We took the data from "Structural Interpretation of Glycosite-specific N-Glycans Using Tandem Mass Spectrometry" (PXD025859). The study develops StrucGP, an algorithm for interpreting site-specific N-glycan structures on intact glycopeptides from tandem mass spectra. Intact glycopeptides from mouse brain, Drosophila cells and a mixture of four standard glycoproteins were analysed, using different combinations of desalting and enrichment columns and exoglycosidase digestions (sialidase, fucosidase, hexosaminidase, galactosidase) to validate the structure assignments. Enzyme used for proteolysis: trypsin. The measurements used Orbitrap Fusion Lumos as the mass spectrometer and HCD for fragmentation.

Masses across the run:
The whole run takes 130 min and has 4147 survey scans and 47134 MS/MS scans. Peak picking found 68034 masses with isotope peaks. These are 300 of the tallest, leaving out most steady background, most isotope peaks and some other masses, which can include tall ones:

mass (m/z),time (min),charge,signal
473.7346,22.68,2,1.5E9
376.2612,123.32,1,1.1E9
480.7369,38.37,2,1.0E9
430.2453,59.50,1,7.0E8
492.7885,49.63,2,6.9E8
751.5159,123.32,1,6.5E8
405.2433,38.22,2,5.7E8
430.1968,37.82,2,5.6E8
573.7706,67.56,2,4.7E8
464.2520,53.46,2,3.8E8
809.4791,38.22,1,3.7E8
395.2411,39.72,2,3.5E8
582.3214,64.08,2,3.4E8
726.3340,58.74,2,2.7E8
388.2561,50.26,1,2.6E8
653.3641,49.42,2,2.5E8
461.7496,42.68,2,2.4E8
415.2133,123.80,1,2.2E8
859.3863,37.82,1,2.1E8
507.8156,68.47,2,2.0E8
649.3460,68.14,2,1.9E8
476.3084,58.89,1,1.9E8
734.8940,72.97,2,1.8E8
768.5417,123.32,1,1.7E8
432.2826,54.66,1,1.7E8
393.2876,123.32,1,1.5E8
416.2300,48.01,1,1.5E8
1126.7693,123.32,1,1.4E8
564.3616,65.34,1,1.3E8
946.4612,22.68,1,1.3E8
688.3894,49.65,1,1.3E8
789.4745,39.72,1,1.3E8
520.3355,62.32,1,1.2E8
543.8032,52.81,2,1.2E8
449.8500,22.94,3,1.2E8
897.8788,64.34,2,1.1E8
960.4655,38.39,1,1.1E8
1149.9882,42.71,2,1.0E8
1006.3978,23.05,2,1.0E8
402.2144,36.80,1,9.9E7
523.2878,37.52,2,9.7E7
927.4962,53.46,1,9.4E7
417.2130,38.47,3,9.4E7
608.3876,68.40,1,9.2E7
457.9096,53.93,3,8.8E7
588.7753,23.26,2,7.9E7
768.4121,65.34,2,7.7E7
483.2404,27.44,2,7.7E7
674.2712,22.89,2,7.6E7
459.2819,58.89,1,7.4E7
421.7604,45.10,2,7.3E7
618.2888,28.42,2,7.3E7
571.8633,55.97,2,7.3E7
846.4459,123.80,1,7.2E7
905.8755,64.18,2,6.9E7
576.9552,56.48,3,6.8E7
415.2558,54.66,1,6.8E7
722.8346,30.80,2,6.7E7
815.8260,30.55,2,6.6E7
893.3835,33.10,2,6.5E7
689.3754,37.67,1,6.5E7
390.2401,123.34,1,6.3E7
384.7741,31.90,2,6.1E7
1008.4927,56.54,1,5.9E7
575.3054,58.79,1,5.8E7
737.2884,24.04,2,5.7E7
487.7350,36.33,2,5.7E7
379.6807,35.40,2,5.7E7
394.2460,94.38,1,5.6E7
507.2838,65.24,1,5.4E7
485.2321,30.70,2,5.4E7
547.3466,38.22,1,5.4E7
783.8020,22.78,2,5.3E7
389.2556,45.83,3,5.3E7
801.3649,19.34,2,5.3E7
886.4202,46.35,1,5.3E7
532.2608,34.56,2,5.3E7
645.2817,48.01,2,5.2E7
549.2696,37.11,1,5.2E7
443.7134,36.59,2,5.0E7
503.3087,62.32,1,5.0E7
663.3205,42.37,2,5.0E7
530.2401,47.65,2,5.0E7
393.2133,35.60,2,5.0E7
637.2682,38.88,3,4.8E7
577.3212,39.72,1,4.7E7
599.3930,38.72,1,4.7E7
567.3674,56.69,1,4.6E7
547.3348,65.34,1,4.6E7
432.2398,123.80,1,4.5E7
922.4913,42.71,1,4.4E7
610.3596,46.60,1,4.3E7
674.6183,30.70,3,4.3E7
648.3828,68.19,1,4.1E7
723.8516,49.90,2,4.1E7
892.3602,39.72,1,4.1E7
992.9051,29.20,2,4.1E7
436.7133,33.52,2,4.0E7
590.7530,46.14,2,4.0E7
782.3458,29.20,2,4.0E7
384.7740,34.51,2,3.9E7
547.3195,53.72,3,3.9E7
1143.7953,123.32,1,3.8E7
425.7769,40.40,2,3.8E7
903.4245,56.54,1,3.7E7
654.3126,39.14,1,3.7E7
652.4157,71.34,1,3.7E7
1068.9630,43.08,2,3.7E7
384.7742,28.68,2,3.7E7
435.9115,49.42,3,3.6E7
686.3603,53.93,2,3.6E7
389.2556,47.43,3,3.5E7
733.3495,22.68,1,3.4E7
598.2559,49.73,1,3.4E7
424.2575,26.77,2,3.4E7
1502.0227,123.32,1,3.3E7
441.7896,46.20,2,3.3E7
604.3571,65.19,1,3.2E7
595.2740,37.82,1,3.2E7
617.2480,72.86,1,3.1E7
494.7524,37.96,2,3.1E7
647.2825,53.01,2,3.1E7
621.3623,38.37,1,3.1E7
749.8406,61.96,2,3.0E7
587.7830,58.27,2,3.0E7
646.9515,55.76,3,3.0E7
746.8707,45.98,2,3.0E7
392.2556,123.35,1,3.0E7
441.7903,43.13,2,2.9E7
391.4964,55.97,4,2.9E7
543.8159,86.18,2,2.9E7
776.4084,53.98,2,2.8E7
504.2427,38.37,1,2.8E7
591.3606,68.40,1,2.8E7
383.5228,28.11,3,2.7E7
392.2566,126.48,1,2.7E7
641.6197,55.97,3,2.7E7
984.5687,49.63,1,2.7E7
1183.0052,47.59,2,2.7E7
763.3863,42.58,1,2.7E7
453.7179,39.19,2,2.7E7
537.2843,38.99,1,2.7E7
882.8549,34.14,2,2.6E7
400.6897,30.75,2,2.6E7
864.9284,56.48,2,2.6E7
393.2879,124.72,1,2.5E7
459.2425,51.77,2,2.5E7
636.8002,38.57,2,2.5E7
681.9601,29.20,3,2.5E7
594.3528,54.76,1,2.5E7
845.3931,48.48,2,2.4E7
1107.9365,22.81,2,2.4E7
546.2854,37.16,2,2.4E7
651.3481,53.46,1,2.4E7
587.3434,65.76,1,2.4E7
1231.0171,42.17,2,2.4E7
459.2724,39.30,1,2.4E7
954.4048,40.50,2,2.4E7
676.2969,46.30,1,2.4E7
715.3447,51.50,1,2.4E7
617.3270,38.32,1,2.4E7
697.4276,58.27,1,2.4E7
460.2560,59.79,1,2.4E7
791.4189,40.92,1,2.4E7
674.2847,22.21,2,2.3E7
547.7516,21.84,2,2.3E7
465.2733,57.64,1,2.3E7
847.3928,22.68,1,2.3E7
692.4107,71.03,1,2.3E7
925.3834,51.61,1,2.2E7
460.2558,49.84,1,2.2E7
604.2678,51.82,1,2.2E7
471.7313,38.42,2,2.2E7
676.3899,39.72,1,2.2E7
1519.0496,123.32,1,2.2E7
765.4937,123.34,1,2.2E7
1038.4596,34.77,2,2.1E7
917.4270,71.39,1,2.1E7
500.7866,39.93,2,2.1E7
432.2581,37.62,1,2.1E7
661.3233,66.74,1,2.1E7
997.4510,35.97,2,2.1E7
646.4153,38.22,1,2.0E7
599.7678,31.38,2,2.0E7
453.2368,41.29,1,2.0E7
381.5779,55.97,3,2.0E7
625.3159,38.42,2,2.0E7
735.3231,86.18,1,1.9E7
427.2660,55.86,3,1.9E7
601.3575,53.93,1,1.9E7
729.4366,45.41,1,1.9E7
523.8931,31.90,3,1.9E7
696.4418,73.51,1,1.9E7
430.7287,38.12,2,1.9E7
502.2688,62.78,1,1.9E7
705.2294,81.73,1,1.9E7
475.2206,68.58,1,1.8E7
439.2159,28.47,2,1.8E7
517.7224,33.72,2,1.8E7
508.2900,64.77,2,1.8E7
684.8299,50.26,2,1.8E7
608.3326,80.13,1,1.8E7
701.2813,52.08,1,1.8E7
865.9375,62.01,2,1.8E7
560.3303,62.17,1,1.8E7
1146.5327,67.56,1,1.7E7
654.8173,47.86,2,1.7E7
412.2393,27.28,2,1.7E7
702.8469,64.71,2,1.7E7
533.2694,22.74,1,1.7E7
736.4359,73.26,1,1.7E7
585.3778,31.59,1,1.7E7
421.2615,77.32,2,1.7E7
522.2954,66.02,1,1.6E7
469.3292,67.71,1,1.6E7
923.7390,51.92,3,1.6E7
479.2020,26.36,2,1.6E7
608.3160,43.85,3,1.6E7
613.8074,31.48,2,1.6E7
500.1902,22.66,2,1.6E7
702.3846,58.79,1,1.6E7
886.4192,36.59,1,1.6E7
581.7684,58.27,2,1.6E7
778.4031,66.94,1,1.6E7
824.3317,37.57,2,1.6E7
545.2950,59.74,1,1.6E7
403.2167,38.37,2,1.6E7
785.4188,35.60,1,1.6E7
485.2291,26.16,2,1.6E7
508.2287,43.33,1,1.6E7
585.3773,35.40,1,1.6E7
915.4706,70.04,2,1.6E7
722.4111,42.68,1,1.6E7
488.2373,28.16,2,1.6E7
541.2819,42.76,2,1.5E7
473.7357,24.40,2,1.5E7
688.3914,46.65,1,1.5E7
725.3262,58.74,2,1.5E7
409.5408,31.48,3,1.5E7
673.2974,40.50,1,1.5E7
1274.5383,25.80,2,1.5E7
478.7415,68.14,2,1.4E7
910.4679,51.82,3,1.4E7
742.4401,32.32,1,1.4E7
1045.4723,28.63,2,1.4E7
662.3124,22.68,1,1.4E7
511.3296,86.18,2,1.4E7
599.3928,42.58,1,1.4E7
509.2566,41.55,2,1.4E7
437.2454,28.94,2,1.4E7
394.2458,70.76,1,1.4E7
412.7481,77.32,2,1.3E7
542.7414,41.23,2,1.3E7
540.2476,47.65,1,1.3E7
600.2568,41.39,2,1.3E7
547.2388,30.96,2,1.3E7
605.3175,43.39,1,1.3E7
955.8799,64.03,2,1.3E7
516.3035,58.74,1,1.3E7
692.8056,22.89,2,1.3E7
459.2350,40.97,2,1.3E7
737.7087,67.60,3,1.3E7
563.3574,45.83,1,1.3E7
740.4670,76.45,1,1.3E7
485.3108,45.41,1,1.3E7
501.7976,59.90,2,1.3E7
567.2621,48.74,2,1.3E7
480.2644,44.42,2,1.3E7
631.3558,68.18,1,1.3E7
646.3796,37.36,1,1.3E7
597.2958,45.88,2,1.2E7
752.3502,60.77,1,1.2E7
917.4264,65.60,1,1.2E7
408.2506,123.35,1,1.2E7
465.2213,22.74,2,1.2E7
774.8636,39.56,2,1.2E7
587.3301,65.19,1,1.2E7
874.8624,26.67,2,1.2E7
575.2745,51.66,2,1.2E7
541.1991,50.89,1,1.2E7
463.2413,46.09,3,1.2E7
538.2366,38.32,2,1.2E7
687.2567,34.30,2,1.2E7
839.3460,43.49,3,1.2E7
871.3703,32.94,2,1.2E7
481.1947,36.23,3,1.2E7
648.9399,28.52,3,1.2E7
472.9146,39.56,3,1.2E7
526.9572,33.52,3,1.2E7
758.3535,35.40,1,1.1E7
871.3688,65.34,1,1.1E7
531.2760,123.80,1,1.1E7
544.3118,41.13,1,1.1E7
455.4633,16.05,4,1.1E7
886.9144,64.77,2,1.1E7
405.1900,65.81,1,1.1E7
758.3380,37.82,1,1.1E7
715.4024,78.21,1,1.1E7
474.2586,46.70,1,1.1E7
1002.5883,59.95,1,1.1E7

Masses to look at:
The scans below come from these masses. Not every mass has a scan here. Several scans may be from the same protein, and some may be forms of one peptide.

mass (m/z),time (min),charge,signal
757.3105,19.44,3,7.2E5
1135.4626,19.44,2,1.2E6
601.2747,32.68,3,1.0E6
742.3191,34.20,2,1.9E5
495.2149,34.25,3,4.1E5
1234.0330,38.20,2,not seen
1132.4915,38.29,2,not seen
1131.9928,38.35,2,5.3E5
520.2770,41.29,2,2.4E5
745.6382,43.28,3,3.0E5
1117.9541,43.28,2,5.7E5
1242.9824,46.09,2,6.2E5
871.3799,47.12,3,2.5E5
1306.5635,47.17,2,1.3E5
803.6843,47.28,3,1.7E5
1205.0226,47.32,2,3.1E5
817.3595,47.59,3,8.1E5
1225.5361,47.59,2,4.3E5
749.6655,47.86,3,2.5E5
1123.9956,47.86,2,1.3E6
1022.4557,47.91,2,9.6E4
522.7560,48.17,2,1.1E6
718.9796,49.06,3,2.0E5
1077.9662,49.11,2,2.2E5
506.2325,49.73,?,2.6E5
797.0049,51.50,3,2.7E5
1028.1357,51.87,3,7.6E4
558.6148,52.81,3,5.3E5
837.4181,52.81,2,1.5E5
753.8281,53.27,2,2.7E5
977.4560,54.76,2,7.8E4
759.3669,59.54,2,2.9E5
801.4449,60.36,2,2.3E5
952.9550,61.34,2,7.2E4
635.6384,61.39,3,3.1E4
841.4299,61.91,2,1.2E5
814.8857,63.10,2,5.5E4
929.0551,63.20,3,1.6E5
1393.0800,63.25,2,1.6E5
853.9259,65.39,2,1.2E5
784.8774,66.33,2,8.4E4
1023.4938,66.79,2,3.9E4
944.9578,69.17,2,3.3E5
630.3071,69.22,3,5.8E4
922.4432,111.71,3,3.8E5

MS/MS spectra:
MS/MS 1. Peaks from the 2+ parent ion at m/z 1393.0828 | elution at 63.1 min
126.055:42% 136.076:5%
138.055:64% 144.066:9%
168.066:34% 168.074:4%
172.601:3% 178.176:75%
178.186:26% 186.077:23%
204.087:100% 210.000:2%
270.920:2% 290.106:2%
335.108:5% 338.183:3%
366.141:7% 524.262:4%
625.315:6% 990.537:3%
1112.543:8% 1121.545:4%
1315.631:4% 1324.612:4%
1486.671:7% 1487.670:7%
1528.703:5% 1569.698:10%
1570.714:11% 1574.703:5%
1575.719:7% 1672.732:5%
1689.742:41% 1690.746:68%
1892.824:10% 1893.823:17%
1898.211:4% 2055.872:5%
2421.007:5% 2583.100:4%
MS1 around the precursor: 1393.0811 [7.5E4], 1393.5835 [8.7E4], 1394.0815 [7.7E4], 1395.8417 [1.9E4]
Best match: DSYPDGNITWYR with an N-glycan of about 1298 Da, composition not settled
Confidence: probable, 90%
From: CD166 antigen (Alcam, Q61490)
Matched peaks:
204.087	ox HexNAc
1690.746	Y1+i
138.055	ox HexNAc fragment
1689.742	Y1
168.066	ox HexNAc-2H2O
186.077	ox HexNAc-H2O
1893.823	Y2+i
1892.824	Y2
144.066	ox HexNAc fragment
1487.670	Y0+i
1486.671	Y0
366.141	ox HexHexNAc
625.315	y4
136.076	imm Y
1121.545	y9
524.262	y3
338.183	y2

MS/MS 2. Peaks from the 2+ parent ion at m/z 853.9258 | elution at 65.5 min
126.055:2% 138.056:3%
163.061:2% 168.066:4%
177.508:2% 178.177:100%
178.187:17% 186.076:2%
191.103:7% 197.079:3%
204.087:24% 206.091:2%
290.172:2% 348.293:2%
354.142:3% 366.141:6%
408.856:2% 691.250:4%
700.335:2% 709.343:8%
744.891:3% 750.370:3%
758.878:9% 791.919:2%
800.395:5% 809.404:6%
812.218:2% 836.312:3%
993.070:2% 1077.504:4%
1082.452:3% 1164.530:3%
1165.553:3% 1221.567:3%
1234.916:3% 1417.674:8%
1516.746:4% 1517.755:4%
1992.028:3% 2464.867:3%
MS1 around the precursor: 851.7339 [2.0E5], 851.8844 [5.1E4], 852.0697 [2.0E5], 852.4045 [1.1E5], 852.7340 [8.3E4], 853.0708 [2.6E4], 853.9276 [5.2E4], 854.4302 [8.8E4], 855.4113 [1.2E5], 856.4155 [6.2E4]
Best match: ESTFGYVHGVSGPVVTA
Confidence: probable, 90%
From: V-type proton ATPase catalytic subunit A (Atp6v1a, P50516)
Matched peaks:
758.878	b15(2+)
1417.674	b14
709.343	b14(2+)
191.103	y2
809.404	b16(2+)
800.395	b16-H2O(2+)
1077.504	b10
1517.755	b15+i
1516.746	b15
1221.567	b12
1164.530	b11
290.172	y3
700.335	b14-H2O(2+)

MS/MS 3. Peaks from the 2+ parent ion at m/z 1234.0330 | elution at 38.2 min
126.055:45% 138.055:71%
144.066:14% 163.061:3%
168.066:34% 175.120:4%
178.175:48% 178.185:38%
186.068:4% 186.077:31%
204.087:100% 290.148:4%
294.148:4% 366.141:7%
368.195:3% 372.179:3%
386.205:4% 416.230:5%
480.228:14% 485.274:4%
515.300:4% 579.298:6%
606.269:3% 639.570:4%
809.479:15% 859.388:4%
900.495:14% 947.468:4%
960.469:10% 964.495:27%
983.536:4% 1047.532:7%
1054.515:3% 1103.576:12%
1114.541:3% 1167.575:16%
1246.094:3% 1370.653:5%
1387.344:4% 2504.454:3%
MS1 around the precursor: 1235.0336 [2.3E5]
Best match: N[+1501.5553]ATVVWM[+15.9949]K picked at isotope +1
Confidence: probable, 90%
From: CD166 antigen (Alcam, Q61490)
Matched peaks:
204.087	ox HexNAc
138.055	ox HexNAc fragment
168.066	ox HexNAc-2H2O
186.077	ox HexNAc-H2O
964.495	Y0
1167.575	Y1
144.066	ox HexNAc fragment
480.228	y3
366.141	ox HexHexNAc
579.298	y4
416.230	y3-CH4SO
1370.653	Y2
386.205	b4
485.274	b5
515.300	y4-CH4SO
294.148	y2
290.148	y4(2+)
368.195	b4-H2O

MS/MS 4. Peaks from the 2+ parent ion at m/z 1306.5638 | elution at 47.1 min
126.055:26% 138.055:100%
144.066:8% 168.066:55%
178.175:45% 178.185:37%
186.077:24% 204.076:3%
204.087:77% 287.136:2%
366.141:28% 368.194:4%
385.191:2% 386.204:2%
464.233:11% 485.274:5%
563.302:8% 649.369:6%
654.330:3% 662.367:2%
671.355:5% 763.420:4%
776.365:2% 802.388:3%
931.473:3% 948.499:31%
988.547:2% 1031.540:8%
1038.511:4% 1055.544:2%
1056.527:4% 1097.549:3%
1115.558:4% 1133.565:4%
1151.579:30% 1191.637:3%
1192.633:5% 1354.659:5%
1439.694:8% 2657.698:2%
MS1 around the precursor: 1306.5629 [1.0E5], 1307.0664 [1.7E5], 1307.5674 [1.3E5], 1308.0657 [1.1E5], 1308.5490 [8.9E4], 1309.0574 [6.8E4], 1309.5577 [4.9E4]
Best match: N[+1663.6082]ATVVWMK
Confidence: probable, 90%
From: CD166 antigen (Alcam, Q61490)
Matched peaks:
138.055	ox HexNAc fragment
204.087	ox HexNAc
168.066	ox HexNAc-2H2O
948.499	Y0
1151.579	Y1
366.141	ox HexHexNAc
186.077	ox HexNAc-H2O
464.233	y3
144.066	ox HexNAc fragment
563.302	y4
1354.659	Y2
671.355	b6
485.274	b5
763.420	y6
368.194	b4-H2O
654.330	b6-NH3
802.388	b7
662.367	y5
386.204	b4
287.136	b3

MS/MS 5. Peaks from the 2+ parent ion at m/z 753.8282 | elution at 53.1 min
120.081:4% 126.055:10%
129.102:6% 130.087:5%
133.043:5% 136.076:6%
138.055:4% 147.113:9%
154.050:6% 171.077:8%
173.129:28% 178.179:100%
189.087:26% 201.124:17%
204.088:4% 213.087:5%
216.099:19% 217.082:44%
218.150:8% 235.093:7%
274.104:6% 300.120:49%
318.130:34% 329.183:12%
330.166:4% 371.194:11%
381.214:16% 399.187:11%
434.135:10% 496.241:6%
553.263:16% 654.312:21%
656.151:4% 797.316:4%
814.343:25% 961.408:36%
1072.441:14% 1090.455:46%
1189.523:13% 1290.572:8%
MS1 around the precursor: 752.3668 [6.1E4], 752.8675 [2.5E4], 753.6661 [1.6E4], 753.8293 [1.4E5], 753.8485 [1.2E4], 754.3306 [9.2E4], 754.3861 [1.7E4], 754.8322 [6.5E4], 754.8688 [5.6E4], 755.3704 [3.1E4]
Best match: SETVEFC[+57.0215]TGDYAK
Confidence: secure, 99%
From: Phytanoyl-CoA hydroxylase-interacting protein (Phyhip, Q8K0S0)
Matched peaks:
300.120	b3-H2O
1090.455	y9
217.082	b2
961.408	y8
318.130	b3
189.087	a2
814.343	y7
654.312	y6
201.124	y2-NH3
381.214	y3
553.263	y5
1072.441	y9-H2O
1189.523	y10
399.187	b4-H2O
434.135	int(C[+57.0215]TGD)
147.113	y1
218.150	y2
1290.572	y11
496.241	y4
136.076	imm Y
129.102	y1-H2O
274.104	int(TGD)
130.087	y1-NH3
133.043	imm C(cam)
330.166	int(ETV)
120.081	imm F
797.316	y7-NH3

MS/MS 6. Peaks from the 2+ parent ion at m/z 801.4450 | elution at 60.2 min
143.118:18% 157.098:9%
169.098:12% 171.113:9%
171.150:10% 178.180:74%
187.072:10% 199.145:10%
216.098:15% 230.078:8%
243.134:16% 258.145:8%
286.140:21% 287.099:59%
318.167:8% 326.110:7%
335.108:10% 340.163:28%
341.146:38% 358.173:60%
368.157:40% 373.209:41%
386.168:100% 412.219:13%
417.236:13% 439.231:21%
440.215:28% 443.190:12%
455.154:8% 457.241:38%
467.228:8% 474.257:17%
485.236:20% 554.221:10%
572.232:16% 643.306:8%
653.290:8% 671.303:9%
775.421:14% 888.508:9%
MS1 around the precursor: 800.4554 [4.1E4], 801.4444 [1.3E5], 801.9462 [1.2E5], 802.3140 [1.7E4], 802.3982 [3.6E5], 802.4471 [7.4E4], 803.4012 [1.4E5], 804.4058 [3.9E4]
Best match: GISQTNLITTVTPEK
Confidence: probable, 90%
From: Band 4.1-like protein 3 (Epb41l3, Q9WV92)
Matched peaks:
373.209	y3
143.118	a2
474.257	y4
775.421	y7
171.113	b2
888.508	y8
258.145	b3

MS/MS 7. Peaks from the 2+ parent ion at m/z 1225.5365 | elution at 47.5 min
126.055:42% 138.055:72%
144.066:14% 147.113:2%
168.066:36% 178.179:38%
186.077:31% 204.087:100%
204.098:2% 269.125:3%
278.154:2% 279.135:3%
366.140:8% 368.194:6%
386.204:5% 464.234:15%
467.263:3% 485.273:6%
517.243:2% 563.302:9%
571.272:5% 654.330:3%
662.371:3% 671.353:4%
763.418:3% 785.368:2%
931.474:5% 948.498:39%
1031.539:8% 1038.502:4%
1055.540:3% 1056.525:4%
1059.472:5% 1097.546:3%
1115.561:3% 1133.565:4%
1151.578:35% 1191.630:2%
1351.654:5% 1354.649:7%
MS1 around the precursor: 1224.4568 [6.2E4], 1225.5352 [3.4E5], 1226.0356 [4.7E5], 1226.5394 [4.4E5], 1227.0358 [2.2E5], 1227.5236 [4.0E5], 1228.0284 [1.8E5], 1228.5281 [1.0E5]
Best match: N[+1501.5553]ATVVWMK
Confidence: probable, 90%
From: CD166 antigen (Alcam, Q61490)
Matched peaks:
204.087	ox HexNAc
138.055	ox HexNAc fragment
948.498	Y0
168.066	ox HexNAc-2H2O
1151.578	Y1
186.077	ox HexNAc-H2O
464.234	y3
144.066	ox HexNAc fragment
563.302	y4
366.140	ox HexHexNAc
1354.649	Y2
485.273	b5
368.194	b4-H2O
386.204	b4
671.353	b6
269.125	b3-H2O
763.418	y6
654.330	b6-NH3
467.263	b5-H2O
662.371	y5
278.154	y2
785.368	b7-NH3
147.113	y1

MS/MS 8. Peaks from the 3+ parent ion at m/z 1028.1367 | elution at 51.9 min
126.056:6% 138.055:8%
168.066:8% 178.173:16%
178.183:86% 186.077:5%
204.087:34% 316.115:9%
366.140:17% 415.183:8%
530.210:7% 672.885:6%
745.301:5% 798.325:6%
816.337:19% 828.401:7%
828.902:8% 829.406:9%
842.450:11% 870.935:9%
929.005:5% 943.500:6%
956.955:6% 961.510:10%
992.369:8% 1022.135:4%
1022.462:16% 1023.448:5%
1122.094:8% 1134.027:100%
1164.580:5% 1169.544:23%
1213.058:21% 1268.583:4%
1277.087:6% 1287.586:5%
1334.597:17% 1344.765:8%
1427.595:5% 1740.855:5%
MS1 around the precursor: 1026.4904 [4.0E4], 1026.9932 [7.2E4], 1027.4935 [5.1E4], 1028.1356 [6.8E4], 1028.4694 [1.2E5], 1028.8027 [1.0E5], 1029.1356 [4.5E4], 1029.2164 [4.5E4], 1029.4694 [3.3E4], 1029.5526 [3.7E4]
Best match: GEEVDQSAPEQEQPATVSHEEEQ[+0.9840]ASTIR
Confidence: favoured, 75%
From: Band 4.1-like protein 3 (Epb41l3, Q9WV92), if the peptide is right
Matched peaks:
1134.027	y20(2+)
1169.544	y21(2+)
1213.058	y22(2+)
816.337	b8
1334.597	y24(2+)
1022.462	precursor-NH3(3+)
829.406	y15(2+)+2i
316.115	b3
828.902	y15(2+)+i
415.183	b4
530.210	b5
828.401	y15(2+)
798.325	b8-H2O
956.955	y17(2+)
1277.087	y23(2+)
745.301	b7
1287.586	y11
1427.595	b13
1022.135	precursor-H2O(3+)
1268.583	y23-NH3(2+)

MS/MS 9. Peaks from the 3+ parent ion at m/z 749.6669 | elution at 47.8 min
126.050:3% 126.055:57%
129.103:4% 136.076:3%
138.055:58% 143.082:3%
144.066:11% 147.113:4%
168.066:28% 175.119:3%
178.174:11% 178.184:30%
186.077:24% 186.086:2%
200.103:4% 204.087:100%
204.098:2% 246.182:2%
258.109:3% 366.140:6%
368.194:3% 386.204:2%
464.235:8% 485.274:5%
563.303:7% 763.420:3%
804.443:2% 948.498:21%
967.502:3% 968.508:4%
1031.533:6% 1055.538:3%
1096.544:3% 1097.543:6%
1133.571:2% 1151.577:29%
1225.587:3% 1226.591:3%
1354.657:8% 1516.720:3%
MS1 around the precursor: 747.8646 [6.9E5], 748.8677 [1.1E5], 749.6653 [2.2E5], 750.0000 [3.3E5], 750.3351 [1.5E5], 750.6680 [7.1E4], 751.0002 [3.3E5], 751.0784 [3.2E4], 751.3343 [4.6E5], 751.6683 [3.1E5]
Best match: N[+1298.4760]ATVVWMK
Confidence: probable, 90%
From: CD166 antigen (Alcam, Q61490)
Matched peaks:
204.087	ox HexNAc
138.055	ox HexNAc fragment
1151.577	Y1
168.066	ox HexNAc-2H2O
186.077	ox HexNAc-H2O
948.498	Y0
144.066	ox HexNAc fragment
1354.657	Y2
464.235	y3
563.303	y4
366.140	ox HexHexNAc
485.274	b5
129.103	y1-H2O
147.113	y1
1516.720	Y3
368.194	b4-H2O
763.420	y6
186.086	b2
386.204	b4

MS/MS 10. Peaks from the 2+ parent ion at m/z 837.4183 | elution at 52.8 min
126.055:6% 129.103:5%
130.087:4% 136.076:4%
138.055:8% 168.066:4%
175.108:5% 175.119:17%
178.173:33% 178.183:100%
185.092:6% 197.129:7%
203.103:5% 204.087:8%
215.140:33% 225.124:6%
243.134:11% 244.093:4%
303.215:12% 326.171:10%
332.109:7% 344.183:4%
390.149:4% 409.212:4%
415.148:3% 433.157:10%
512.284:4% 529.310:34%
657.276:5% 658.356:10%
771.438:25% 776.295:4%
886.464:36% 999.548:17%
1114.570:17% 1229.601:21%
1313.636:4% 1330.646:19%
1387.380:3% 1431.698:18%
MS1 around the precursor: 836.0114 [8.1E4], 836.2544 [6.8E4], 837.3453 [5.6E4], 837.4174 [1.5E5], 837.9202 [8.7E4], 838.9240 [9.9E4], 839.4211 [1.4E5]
Best match: EITTDDIDLEPEKR
Confidence: secure, 99%
From: DmX-like protein 2 (Dmxl2, Q8BPN8)
Matched peaks:
886.464	y7
529.310	y4
215.140	a2
771.438	y6
1229.601	y10
1330.646	y11
1431.698	y12
175.119	y1
1114.570	y9
999.548	y8
303.215	y2
243.134	b2
433.157	int(TTDD)
326.171	b3-H2O
658.356	y5
332.109	int(TDD)
185.092	int(TT-H2O)
225.124	b2-H2O
203.103	int(TT)
657.276	b6-H2O
175.108	int(TT-CO)
1313.636	y11-NH3
512.284	y4-NH3
344.183	b3

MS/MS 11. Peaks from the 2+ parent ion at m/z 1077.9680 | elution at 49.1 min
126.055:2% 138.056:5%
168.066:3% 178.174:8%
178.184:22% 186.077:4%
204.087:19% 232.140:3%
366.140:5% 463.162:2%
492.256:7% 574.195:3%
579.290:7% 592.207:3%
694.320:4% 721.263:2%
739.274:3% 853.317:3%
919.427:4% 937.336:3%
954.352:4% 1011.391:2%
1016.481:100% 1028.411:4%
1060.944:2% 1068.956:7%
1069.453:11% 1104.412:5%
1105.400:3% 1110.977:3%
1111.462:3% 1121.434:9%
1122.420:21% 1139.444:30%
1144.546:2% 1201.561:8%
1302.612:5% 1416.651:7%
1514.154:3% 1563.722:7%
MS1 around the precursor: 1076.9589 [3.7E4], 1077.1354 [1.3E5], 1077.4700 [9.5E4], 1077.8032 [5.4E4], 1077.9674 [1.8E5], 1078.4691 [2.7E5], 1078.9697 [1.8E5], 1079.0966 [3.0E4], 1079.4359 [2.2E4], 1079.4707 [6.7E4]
Best match: SC[+57.0215]NTEFNTGQPPQDSPYGR
Confidence: secure, 99%
From: Phytanoyl-CoA hydroxylase-interacting protein (Phyhip, Q8K0S0)
Matched peaks:
1016.481	y9
1139.444	b10
1122.420	b10-NH3
1069.453	precursor-NH3(2+)
1121.434	b10-H2O
1201.561	y11
1068.956	precursor-H2O(2+)
1416.651	y13
1563.722	y14
492.256	y4
579.290	y5
1302.612	y12
694.320	y6
919.427	y8
592.207	b5
232.140	y2
739.274	b6
937.336	b8-NH3
574.195	b5-H2O
853.317	b7
1144.546	y10
463.162	b4
721.263	b6-H2O
1011.391	b9

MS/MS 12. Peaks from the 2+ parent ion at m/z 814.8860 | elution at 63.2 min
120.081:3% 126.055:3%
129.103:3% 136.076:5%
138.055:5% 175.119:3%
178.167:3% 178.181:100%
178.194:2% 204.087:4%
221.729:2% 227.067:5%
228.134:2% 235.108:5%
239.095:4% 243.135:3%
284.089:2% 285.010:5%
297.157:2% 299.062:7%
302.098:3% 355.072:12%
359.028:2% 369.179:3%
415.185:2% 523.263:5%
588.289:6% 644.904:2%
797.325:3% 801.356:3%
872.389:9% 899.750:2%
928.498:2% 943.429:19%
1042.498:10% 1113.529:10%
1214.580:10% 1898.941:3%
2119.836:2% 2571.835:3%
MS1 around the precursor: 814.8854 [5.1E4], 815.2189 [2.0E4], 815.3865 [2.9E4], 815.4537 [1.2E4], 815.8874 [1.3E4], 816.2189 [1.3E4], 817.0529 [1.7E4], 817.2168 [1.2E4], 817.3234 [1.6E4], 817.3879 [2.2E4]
Best match: EDGLTAVAAYDYQGR
Confidence: secure, 99%
From: Plexin-A1 (Plxna1, P70206)
Matched peaks:
943.429	y8
1042.498	y9
1214.580	y11
1113.529	y10
872.389	y7
523.263	y4
227.067	b2-H2O
136.076	imm Y
302.098	b3
801.356	y6
175.119	y1
415.185	b4
284.089	b3-H2O

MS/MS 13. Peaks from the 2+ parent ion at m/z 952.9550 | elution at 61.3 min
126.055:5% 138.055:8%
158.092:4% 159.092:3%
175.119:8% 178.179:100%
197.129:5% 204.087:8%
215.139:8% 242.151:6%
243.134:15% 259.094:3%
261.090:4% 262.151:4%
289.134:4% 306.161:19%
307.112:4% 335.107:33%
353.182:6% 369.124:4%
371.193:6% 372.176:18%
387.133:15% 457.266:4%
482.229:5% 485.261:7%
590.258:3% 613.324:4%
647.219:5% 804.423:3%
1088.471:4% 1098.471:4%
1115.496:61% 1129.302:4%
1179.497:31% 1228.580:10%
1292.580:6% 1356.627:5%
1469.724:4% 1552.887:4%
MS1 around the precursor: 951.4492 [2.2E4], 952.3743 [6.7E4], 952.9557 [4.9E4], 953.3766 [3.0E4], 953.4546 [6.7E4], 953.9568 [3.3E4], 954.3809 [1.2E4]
Best match: LEELQLPQEAM[+15.9949]ESESR
Confidence: probable, 90%
From: Brevican core protein (Bcan, Q61361)
Matched peaks:
1115.496	y10-CH4SO
1179.497	y10
372.176	b3
243.134	b2
1228.580	y11-CH4SO
175.119	y1
215.139	a2
485.261	b4
371.193	int(ELQ)
353.182	int(ELQ-H2O)
1292.580	y11
457.266	a4
262.151	y2
1469.724	y13-CH4SO
158.092	y1-NH3
613.324	b5

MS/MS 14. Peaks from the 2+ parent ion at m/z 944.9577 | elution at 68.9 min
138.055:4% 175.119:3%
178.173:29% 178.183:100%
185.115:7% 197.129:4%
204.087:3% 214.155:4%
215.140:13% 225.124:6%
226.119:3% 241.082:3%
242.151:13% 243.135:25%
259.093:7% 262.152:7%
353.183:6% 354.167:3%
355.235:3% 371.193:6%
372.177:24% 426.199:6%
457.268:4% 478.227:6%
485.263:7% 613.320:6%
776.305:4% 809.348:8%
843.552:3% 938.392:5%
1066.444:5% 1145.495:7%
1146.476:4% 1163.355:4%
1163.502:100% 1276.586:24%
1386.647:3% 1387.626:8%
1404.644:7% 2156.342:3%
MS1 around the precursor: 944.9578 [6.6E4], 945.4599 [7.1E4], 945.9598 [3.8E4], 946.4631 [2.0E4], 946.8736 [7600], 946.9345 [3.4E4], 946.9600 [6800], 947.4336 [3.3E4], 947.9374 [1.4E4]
Compared with scan 13, the neutral mass is about 15.99 Da lighter. Shared peaks include scan 13's b2, b3, b4, b5, y1 and y2. Shifted by that mass: that scan's y10 to 1163.502, y11 to 1276.586.
Best match: LEELQLPQEAMESESR
Confidence: secure, 99%
From: Brevican core protein (Bcan, Q61361)
Matched peaks:
1163.502	y10
243.135	b2
372.177	b3
1276.586	y11
215.140	a2
242.151	int(LQ)
809.348	y7
1387.626	y12-NH3
1404.644	y12
1145.495	y10-H2O
262.152	y2
485.263	b4
259.093	int(EE)
613.320	b5
353.183	int(ELQ-H2O)
225.124	b2-H2O
426.199	int(PQEA)
371.193	int(ELQ)
478.227	y4
1066.444	y9
938.392	y8
1146.476	y10-NH3
457.268	a4
214.155	int(LQ-CO)
175.119	y1
226.119	int(PQ)
241.082	int(EE-H2O)
355.235	int(LQL)
354.167	b3-H2O
1386.647	y12-H2O

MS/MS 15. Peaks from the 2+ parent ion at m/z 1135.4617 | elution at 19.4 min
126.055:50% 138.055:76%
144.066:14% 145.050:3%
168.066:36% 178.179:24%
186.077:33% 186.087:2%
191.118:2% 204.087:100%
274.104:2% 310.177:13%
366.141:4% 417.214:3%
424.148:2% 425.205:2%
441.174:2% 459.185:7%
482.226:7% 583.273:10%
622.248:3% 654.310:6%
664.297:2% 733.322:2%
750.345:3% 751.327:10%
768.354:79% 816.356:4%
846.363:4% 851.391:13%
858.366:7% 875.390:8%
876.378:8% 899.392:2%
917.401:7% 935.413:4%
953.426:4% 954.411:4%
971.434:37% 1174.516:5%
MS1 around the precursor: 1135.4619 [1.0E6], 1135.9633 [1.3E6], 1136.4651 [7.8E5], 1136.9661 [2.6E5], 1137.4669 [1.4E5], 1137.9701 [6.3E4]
Best match: N[+1501.5553]ATGDYK
Confidence: probable, 90%
From: CD166 antigen (Alcam, Q61490)
Matched peaks:
204.087	ox HexNAc
768.354	Y0
138.055	ox HexNAc fragment
971.434	Y1
168.066	ox HexNAc-2H2O
186.077	ox HexNAc-H2O
144.066	ox HexNAc fragment
310.177	y2
583.273	y5
482.226	y4
459.185	b5
654.310	y6
1174.516	Y2
366.141	ox HexHexNAc
622.248	b6
425.205	y3
186.087	b2
441.174	b5-H2O
274.104	int(TGD)

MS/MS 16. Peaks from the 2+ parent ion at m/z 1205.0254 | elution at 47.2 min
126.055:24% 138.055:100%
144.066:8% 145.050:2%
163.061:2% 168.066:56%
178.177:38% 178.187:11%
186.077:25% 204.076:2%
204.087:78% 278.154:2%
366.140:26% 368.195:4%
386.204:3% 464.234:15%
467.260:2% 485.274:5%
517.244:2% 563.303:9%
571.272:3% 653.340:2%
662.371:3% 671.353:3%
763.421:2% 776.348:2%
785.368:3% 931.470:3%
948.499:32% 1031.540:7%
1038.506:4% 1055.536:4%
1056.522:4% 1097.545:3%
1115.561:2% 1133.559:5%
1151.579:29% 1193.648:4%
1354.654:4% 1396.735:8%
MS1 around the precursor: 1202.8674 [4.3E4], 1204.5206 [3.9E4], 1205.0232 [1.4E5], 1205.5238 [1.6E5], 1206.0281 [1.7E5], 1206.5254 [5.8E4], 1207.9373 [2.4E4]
Best match: NATVVWMK plus an N-glycan near 1461 Da; its composition is open
Confidence: probable, 90%
From: CD166 antigen (Alcam, Q61490)
Matched peaks:
138.055	ox HexNAc fragment
204.087	ox HexNAc
168.066	ox HexNAc-2H2O
948.499	Y0
1151.579	Y1
366.140	ox HexHexNAc
186.077	ox HexNAc-H2O
464.234	y3
563.303	y4
144.066	ox HexNAc fragment
485.274	b5
1354.654	Y2
368.195	b4-H2O
662.371	y5
386.204	b4
785.368	b7-NH3
671.353	b6
467.260	b5-H2O
653.340	b6-H2O
278.154	y2
763.421	y6

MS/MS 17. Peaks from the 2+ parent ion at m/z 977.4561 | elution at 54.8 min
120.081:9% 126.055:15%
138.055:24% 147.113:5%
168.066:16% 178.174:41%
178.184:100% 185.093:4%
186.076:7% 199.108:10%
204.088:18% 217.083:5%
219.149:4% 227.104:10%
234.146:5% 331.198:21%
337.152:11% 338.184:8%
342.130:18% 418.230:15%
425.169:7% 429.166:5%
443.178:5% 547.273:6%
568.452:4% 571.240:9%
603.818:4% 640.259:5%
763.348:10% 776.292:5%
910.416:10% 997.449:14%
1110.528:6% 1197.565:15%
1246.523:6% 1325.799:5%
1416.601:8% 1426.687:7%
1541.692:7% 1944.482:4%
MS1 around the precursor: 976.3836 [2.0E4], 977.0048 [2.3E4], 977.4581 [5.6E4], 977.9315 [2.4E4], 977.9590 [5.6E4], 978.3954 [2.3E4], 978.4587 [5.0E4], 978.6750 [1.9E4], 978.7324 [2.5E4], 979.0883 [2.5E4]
Best match: VSPEDTQSLSFSEESPSK
Confidence: secure, 99%
From: Microtubule-associated protein 1A (Map1a, Q9QYR6)
Matched peaks:
331.198	y3
342.130	int(PED)
1197.565	y11
418.230	y4
997.449	y9
910.416	y8
763.348	y7
571.240	int(PEDTQ)
120.081	imm F
1541.692	y14
547.273	y5
1110.528	y10
443.178	int(PEDT)
147.113	y1
234.146	y2

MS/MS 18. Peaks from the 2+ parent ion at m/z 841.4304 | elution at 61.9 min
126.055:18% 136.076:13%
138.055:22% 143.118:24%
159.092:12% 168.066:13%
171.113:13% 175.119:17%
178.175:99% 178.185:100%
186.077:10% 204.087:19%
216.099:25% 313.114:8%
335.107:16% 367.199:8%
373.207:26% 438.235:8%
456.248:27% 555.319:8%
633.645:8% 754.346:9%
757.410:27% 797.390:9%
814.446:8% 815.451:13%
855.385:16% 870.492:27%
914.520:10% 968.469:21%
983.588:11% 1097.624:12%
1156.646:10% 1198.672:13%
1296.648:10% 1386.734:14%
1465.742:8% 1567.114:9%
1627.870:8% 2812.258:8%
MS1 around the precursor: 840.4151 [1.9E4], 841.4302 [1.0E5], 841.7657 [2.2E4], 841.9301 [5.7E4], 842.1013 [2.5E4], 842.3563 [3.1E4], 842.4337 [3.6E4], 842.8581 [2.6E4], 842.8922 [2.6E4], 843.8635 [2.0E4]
Against scan 6, this peptide measures about 79.97 Da heavier. The peaks in common include that scan's b2 and y3. Moved by the same mass: that scan's y7 to 855.385, y8 to 968.469.
Best match: GISQTNLITTVT[+79.9663]PEK
Confidence: secure, 99%
From: Band 4.1-like protein 3 (Epb41l3, Q9WV92)
Matched peaks:
757.410	y7-H3PO4
870.492	y8-H3PO4
456.248	y4-H3PO4
373.207	y3
143.118	a2
968.469	y8
855.385	y7
1198.672	y11-H3PO4
171.113	b2
1097.624	y10-H3PO4
983.588	y9-H3PO4
1296.648	y11
754.346	y6
555.319	y5-H3PO4

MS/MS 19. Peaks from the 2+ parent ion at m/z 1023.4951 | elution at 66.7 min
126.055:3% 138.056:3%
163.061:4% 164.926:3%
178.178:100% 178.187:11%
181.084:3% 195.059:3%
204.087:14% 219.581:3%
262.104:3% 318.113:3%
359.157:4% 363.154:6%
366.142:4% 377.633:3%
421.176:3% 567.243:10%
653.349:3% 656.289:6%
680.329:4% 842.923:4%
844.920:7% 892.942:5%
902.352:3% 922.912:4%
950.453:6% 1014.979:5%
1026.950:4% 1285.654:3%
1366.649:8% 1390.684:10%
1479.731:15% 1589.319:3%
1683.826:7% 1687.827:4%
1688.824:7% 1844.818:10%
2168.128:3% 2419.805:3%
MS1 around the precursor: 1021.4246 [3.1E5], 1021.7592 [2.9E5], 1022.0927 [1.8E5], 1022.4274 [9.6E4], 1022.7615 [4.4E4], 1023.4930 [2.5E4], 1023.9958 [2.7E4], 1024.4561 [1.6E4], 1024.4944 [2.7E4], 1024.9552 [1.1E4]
Best match: TQEPAEPQKDELLGFTDQ
Confidence: probable, 90%
From: Microtubule-associated protein 1A (Map1a, Q9QYR6)
Matched peaks:
1479.731	b13
1390.684	y12
567.243	y5
1366.649	b12
1683.826	b15
1688.824	y15+i
363.154	y3
950.453	b17(2+)
656.289	b6
892.942	b16(2+)
1014.979	precursor-NH3(2+)
359.157	b3
680.329	y6
1687.827	y15
262.104	y2
421.176	int(GFTD)

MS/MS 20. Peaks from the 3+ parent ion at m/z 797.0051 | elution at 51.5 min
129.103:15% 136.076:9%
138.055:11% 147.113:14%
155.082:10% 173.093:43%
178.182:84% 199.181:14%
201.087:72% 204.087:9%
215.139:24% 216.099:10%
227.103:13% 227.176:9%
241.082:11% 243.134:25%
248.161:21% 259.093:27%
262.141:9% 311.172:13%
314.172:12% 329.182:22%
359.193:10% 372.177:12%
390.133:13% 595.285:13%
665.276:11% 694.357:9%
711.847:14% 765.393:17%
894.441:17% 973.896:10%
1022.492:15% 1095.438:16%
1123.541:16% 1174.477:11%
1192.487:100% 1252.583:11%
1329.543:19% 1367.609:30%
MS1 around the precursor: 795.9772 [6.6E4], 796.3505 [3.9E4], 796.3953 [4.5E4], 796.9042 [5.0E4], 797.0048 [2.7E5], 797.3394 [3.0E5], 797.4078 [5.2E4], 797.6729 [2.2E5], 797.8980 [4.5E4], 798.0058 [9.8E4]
Best match: AELEEMEEVHPSDEEEEETK
Confidence: probable, 90%
From: Microtubule-associated protein 1A (Map1a, Q9QYR6)
Matched peaks:
1192.487	y10
201.087	b2
173.093	a2
259.093	int(EE)
243.134	int(EL)
215.139	int(EL-CO)
248.161	y2
1329.543	y11
1095.438	y9
129.103	y1-H2O
147.113	y1
390.133	int(EEM)
314.172	b3
372.177	int(ELE)
665.276	y11(2+)
241.082	int(EE-H2O)
1174.477	y10-H2O
973.896	y16(2+)
359.193	y3-H2O

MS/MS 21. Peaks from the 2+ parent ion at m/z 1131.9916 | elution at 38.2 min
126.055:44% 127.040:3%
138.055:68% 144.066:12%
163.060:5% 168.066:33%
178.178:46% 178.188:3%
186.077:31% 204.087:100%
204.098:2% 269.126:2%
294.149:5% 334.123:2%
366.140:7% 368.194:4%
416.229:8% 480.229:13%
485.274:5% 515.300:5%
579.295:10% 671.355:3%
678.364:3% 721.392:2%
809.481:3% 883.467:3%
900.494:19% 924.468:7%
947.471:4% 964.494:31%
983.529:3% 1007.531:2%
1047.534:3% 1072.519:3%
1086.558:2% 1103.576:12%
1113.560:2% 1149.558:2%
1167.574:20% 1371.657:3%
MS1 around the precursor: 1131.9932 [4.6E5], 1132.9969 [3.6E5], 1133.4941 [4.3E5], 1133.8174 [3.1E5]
Best match: N[+1298.4760]ATVVWM[+15.9949]K
Confidence: probable, 90%
From: CD166 antigen (Alcam, Q61490)
Matched peaks:
204.087	ox HexNAc
138.055	ox HexNAc fragment
168.066	ox HexNAc-2H2O
964.494	Y0
186.077	ox HexNAc-H2O
1167.574	Y1
480.229	y3
144.066	ox HexNAc fragment
579.295	y4
416.229	y3-CH4SO
366.140	ox HexHexNAc
485.274	b5
515.300	y4-CH4SO
294.149	y2
368.194	b4-H2O
678.364	y5
671.355	b6
269.126	b3-H2O
334.123	int(WM[+15.9949])

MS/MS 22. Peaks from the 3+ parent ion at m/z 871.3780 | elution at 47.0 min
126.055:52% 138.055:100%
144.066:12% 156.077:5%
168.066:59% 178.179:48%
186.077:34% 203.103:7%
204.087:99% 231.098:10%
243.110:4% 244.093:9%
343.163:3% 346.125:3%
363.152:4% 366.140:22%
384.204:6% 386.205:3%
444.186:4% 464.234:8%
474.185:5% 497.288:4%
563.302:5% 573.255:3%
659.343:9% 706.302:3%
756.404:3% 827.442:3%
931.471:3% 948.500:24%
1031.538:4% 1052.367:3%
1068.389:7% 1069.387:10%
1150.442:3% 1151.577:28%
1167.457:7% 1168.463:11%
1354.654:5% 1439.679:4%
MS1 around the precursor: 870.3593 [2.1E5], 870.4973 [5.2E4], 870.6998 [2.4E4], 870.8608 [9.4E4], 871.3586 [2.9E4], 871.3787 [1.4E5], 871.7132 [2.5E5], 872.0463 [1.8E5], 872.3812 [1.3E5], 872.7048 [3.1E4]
Best match: N[+1663.6082]ATVVWMK
Confidence: probable, 90%
From: CD166 antigen (Alcam, Q61490)
Matched peaks:
138.055	ox HexNAc fragment
204.087	ox HexNAc
168.066	ox HexNAc-2H2O
186.077	ox HexNAc-H2O
1151.577	Y1
948.500	Y0
366.140	ox HexHexNAc
144.066	ox HexNAc fragment
464.234	y3
1354.654	Y2
563.302	y4
386.205	b4

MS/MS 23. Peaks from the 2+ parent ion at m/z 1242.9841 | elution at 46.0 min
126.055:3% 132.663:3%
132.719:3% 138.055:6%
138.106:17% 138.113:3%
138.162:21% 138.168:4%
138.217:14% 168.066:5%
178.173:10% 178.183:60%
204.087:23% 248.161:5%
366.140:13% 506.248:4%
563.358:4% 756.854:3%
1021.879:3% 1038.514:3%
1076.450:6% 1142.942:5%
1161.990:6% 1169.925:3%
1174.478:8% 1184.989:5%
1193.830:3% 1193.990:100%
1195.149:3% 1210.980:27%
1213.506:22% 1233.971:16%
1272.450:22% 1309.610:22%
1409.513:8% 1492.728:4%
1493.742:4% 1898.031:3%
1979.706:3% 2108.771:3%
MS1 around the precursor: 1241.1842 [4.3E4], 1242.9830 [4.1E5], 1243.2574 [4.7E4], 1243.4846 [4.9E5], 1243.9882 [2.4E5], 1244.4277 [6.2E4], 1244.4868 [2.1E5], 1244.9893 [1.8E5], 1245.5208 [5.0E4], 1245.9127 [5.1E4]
Best match: AELEEM[+15.9949]EEVHPS[+79.9663]DEEEEETK
Confidence: favoured, 80%
From: Microtubule-associated protein 1A (Map1a, Q9QYR6), if the peptide is right
Matched peaks:
1193.990	precursor-H3PO4(2+)
1210.980	precursor-CH4SO(2+)
1213.506	b10
1272.450	y10
1233.971	precursor-H2O(2+)
1174.478	y10-H3PO4
1409.513	y11
1076.450	b9
248.161	y2
1142.942	y18(2+)
506.248	y4
1021.879	y16(2+)
1979.706	b16
1169.925	b19(2+)
2108.771	b17

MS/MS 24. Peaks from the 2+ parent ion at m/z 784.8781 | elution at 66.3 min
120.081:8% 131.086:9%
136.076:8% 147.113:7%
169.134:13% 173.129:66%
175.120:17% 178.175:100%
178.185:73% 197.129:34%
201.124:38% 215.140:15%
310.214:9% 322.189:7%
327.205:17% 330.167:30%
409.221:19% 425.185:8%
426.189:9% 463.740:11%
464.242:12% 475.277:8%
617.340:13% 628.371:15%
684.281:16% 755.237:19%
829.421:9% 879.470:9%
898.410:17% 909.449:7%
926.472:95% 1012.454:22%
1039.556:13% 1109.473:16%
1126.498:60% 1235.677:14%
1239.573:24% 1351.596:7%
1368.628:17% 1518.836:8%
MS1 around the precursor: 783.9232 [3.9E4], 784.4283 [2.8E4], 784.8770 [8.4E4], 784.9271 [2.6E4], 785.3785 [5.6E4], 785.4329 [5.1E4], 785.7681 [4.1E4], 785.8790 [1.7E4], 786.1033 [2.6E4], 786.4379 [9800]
Best match: SIEINNITC[+57.0215]DSFR
Confidence: secure, 99%
From: Phytanoyl-CoA hydroxylase-interacting protein (Phyhip, Q8K0S0)
Matched peaks:
173.129	a2
1126.498	y9
201.124	b2
197.129	int(IT-H2O)
330.167	b3
1239.573	y10
1012.454	y8
409.221	y3
175.120	y1
1368.628	y11
898.410	y7
684.281	y5
1109.473	y9-NH3
215.140	int(IT)
120.081	imm F
322.189	y2
1351.596	y11-NH3

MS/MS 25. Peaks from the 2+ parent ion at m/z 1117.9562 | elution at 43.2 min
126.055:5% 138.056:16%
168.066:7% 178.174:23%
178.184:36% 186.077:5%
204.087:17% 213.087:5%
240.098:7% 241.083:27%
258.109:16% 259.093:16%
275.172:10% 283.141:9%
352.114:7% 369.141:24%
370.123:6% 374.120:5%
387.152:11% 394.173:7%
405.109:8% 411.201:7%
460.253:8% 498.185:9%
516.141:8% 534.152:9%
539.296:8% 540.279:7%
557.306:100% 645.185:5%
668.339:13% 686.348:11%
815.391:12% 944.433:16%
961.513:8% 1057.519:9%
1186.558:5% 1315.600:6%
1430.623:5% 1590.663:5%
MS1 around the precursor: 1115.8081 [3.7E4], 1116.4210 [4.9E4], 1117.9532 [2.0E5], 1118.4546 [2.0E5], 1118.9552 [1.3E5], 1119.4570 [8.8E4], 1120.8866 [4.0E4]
Best match: EEQEEC[+57.0215]DEELEEEPGQGAK
Confidence: secure, 99%
From: Band 4.1-like protein 2 (Epb41l2, O70318)
Matched peaks:
557.306	y6
241.083	b2-H2O
369.141	b3-H2O
258.109	int(EQ)
944.433	y9
259.093	b2
668.339	y7-H2O
815.391	y8
686.348	y7
387.152	b3
275.172	y3
498.185	b4-H2O
1057.519	y10
283.141	int(PGQ)
534.152	int(EEC[+57.0215]D)
460.253	y5
405.109	int(EC[+57.0215]D)
540.279	y6-NH3
240.098	int(EQ-H2O)
411.201	int(PGQGA)
1315.600	y12
370.123	b3-NH3
1186.558	y11
1430.623	y13
1590.663	y14
374.120	int(DEE)

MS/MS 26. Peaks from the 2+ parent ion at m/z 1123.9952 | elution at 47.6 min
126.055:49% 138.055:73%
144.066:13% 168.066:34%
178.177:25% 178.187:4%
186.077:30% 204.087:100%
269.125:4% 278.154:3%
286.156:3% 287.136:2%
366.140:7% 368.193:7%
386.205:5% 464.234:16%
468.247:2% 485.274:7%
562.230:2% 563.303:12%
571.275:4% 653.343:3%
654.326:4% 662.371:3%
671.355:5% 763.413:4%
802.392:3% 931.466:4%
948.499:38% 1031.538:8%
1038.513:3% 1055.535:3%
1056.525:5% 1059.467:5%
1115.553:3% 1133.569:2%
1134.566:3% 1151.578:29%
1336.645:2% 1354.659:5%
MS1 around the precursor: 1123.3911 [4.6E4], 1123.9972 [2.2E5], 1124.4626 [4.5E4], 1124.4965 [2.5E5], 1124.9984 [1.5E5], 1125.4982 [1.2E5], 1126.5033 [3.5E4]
Best match: N[+1298.4760]ATVVWMK
Confidence: probable, 90%
From: CD166 antigen (Alcam, Q61490)
Matched peaks:
204.087	ox HexNAc
138.055	ox HexNAc fragment
948.499	Y0
168.066	ox HexNAc-2H2O
186.077	ox HexNAc-H2O
1151.578	Y1
464.234	y3
144.066	ox HexNAc fragment
563.303	y4
366.140	ox HexHexNAc
368.193	b4-H2O
485.274	b5
671.355	b6
1354.659	Y2
386.205	b4
654.326	b6-NH3
763.413	y6
269.125	b3-H2O
278.154	y2
662.371	y5
653.343	b6-H2O
802.392	b7
286.156	int(VW)
468.247	b5-NH3
287.136	b3

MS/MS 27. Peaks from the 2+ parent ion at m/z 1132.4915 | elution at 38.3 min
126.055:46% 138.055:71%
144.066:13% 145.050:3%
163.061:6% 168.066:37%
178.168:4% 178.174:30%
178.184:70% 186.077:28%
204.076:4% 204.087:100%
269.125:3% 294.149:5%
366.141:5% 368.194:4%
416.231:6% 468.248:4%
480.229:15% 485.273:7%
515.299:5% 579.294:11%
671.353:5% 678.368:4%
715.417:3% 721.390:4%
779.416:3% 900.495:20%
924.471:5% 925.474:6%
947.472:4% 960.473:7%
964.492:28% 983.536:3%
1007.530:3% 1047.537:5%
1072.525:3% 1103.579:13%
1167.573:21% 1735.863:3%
Best match: N[+1298.4760]ATVVWM[+15.9949]K picked at isotope +1
Confidence: probable, 90%
From: CD166 antigen (Alcam, Q61490)
Matched peaks:
204.087	ox HexNAc
138.055	ox HexNAc fragment
168.066	ox HexNAc-2H2O
964.492	Y0
186.077	ox HexNAc-H2O
1167.573	Y1
480.229	y3
144.066	ox HexNAc fragment
579.294	y4
485.273	b5
416.231	y3-CH4SO
366.141	ox HexHexNAc
515.299	y4-CH4SO
294.149	y2
671.353	b6
368.194	b4-H2O
678.368	y5
468.248	b5-NH3
269.125	b3-H2O
779.416	y6
715.417	y6-CH4SO

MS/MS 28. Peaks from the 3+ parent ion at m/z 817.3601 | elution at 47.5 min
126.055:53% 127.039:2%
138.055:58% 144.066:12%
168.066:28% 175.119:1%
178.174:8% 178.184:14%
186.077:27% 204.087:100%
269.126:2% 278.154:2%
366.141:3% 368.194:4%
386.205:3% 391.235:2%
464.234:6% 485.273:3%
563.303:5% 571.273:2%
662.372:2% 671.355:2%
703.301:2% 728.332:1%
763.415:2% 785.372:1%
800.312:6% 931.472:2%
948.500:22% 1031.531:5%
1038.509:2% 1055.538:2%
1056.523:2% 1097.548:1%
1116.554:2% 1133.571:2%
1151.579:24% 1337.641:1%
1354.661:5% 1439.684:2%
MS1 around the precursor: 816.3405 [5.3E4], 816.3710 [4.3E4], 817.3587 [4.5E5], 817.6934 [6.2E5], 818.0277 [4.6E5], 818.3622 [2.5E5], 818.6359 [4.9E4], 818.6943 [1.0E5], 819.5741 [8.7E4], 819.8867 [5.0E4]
Best match: N[+1501.5553]ATVVWMK
Confidence: probable, 90%
From: CD166 antigen (Alcam, Q61490)
Matched peaks:
204.087	ox HexNAc
138.055	ox HexNAc fragment
168.066	ox HexNAc-2H2O
186.077	ox HexNAc-H2O
1151.579	Y1
948.500	Y0
144.066	ox HexNAc fragment
464.234	y3
563.303	y4
1354.661	Y2
368.194	b4-H2O
485.273	b5
366.141	ox HexHexNAc
386.205	b4
671.355	b6
763.415	y6
269.126	b3-H2O
662.372	y5
278.154	y2
785.372	b7-NH3

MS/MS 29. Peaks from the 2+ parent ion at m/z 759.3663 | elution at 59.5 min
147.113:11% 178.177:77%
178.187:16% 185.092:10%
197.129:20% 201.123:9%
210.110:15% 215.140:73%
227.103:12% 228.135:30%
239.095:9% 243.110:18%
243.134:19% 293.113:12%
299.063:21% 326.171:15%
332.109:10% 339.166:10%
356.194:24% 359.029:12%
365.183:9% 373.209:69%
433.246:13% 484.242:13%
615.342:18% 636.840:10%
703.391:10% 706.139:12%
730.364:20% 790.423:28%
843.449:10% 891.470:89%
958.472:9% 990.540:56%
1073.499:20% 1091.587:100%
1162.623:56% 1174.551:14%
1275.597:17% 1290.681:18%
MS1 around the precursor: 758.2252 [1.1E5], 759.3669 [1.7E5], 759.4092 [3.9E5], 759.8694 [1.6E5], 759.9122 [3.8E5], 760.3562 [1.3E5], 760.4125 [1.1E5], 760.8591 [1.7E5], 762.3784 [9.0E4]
Against scan 10, the neutral mass is about 156.10 Da lighter. Shared peaks include that scan's b2. Moved by the same mass: scan 10's y2 to 147.113 (y1 here), y4 to 373.209 (y3 here), y6 to 615.342 (y5 here), y7 to 730.364 (y6 here), y8 to 843.449 (y7 here).
Best match: EITTDDIDLEPEK
Confidence: secure, 99%
From: DmX-like protein 2 (Dmxl2, Q8BPN8)
Matched peaks:
215.140	a2
373.209	y3
1073.499	y9
730.364	y6
243.134	b2
615.342	y5
1275.597	y11
326.171	b3-H2O
1174.551	y10
484.242	y4-H2O
147.113	y1
332.109	int(TDD)
843.449	y7
958.472	y8

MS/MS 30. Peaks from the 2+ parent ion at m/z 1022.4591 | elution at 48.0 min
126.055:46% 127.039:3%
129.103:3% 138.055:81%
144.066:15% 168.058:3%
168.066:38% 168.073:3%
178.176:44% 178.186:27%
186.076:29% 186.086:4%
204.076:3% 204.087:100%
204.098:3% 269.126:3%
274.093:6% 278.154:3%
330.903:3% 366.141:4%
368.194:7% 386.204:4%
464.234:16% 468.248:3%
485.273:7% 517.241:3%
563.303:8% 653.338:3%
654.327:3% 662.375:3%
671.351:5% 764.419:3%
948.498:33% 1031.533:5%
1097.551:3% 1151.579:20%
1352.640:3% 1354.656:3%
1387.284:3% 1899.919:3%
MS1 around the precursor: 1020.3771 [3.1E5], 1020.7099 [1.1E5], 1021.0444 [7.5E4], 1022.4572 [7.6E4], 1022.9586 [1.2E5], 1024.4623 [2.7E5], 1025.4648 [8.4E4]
Best match: NATVVWMK, glycosylated (about 1095 Da of glycan, composition uncertain)
Confidence: probable, 90%
From: CD166 antigen (Alcam, Q61490)
Matched peaks:
204.087	ox HexNAc
138.055	ox HexNAc fragment
168.066	ox HexNAc-2H2O
948.498	Y0
186.076	ox HexNAc-H2O
1151.579	Y1
464.234	y3
144.066	ox HexNAc fragment
563.303	y4
368.194	b4-H2O
485.273	b5
671.351	b6
386.204	b4
366.141	ox HexHexNAc
186.086	b2
662.375	y5
1354.656	Y2
269.126	b3-H2O
129.103	y1-H2O
653.338	b6-H2O
654.327	b6-NH3
278.154	y2
468.248	b5-NH3

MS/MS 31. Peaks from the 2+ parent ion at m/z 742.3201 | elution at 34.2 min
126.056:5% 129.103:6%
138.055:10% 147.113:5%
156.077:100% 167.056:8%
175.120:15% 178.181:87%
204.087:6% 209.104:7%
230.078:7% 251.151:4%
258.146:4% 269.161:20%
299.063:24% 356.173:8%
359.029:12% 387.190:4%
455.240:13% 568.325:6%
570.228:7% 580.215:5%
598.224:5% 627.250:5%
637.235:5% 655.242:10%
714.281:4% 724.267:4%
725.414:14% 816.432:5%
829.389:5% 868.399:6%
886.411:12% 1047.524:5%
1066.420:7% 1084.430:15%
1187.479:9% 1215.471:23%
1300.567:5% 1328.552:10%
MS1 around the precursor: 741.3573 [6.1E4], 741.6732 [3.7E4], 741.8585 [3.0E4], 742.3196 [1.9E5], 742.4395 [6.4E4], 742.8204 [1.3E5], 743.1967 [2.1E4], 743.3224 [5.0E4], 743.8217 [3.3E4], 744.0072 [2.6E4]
Best match: DNSGSHGSPTSGMLH
Confidence: probable, 90%
From: Phytanoyl-CoA hydroxylase-interacting protein (Phyhip, Q8K0S0)
Matched peaks:
156.077	y1
1215.471	b13
269.161	y2
1084.430	b12
886.411	y9
1328.552	b14
655.242	b7
1187.479	a13
1066.420	b12-H2O
230.078	b2
570.228	a6
868.399	y9-H2O
598.224	b6
1300.567	a14
627.250	a7
829.389	y8
637.235	b7-H2O
580.215	b6-H2O
251.151	y2-H2O
724.267	b8-H2O

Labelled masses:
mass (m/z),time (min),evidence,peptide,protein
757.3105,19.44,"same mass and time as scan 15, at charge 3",N[+1501.5553]ATGDYK,Alcam
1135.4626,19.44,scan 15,N[+1501.5553]ATGDYK,Alcam
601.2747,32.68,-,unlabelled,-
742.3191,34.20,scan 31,DNSGSHGSPTSGMLH,Phyhip
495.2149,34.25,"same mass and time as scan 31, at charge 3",DNSGSHGSPTSGMLH,Phyhip
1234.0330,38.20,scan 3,N[+1501.5553]ATVVWM[+15.9949]K picked at isotope +1,Alcam
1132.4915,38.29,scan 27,N[+1298.4760]ATVVWM[+15.9949]K picked at isotope +1,Alcam
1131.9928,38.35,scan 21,N[+1298.4760]ATVVWM[+15.9949]K,Alcam
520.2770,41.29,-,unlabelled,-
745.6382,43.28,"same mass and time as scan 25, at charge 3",EEQEEC[+57.0215]DEELEEEPGQGAK,Epb41l2
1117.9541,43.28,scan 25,EEQEEC[+57.0215]DEELEEEPGQGAK,Epb41l2
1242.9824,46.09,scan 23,AELEEM[+15.9949]EEVHPS[+79.9663]DEEEEETK (uncertain),"Map1a, if the peptide is right"
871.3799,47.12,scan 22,N[+1663.6082]ATVVWMK,Alcam
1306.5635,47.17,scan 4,N[+1663.6082]ATVVWMK,Alcam
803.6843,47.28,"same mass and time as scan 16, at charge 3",NATVVWMK plus an N-glycan near 1461 Da; its composition is open,Alcam
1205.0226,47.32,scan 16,"NATVVWMK, glycosylated (about 1461 Da of glycan, composition uncertain)",Alcam
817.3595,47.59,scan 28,N[+1501.5553]ATVVWMK,Alcam
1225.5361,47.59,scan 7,N[+1501.5553]ATVVWMK,Alcam
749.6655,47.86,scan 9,N[+1298.4760]ATVVWMK,Alcam
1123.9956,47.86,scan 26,N[+1298.4760]ATVVWMK,Alcam
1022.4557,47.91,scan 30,"NATVVWMK, glycosylated (about 1095 Da of glycan, composition uncertain)",Alcam
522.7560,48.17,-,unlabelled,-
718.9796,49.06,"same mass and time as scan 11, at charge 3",SC[+57.0215]NTEFNTGQPPQDSPYGR,Phyhip
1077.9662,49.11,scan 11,SC[+57.0215]NTEFNTGQPPQDSPYGR,Phyhip
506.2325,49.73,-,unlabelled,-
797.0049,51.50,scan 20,AELEEMEEVHPSDEEEEETK,Map1a
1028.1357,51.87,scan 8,GEEVDQSAPEQEQPATVSHEEEQ[+0.9840]ASTIR (uncertain),"Epb41l3, if the peptide is right"
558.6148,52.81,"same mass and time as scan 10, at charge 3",EITTDDIDLEPEKR,Dmxl2
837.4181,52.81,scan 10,EITTDDIDLEPEKR,Dmxl2
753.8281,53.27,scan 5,SETVEFC[+57.0215]TGDYAK,Phyhip
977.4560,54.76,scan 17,VSPEDTQSLSFSEESPSK,Map1a
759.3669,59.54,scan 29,EITTDDIDLEPEK,Dmxl2
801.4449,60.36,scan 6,GISQTNLITTVTPEK,Epb41l3
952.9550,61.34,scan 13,LEELQLPQEAM[+15.9949]ESESR,Bcan
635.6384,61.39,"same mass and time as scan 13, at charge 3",LEELQLPQEAM[+15.9949]ESESR,Bcan
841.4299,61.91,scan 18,GISQTNLITTVT[+79.9663]PEK,Epb41l3
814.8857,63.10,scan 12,EDGLTAVAAYDYQGR,Plxna1
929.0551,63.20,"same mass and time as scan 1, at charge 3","DSYPDGNITWYR, glycosylated (about 1298 Da of glycan, composition uncertain)",Alcam
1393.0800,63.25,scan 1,DSYPDGNITWYR plus an N-glycan near 1298 Da; its composition is open,Alcam
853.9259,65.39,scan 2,ESTFGYVHGVSGPVVTA,Atp6v1a
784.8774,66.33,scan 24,SIEINNITC[+57.0215]DSFR,Phyhip
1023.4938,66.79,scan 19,TQEPAEPQKDELLGFTDQ,Map1a
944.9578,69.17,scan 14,LEELQLPQEAMESESR,Bcan
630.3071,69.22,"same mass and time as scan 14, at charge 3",LEELQLPQEAMESESR,Bcan
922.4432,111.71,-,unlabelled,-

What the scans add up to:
- Scans 1, 3, 4, 7, 9, 15, 16, 21, 22, 26, 27, 28 and 30: 3 peptides of CD166 antigen (Alcam, Q61490). These scans cover residues 161-172, 306-312 and 361-368 of its 583 residues.
- Scans 5, 11, 24 and 31: 4 peptides of Phytanoyl-CoA hydroxylase-interacting protein (Phyhip, Q8K0S0). These scans cover residues 9-21, 105-117, 166-180 and 185-203 of its 330 residues.
- Scans 10 and 29: 2 peptides of DmX-like protein 2 (Dmxl2, Q8BPN8). These scans cover residues 1475-1488 of its 3032 residues.
- Scans 17, 19 and 20: 3 peptides of Microtubule-associated protein 1A (Map1a, Q9QYR6). These scans cover residues 656-675, 1113-1130 and 1176-1193 of its 2776 residues. Scan 23 may belong here too.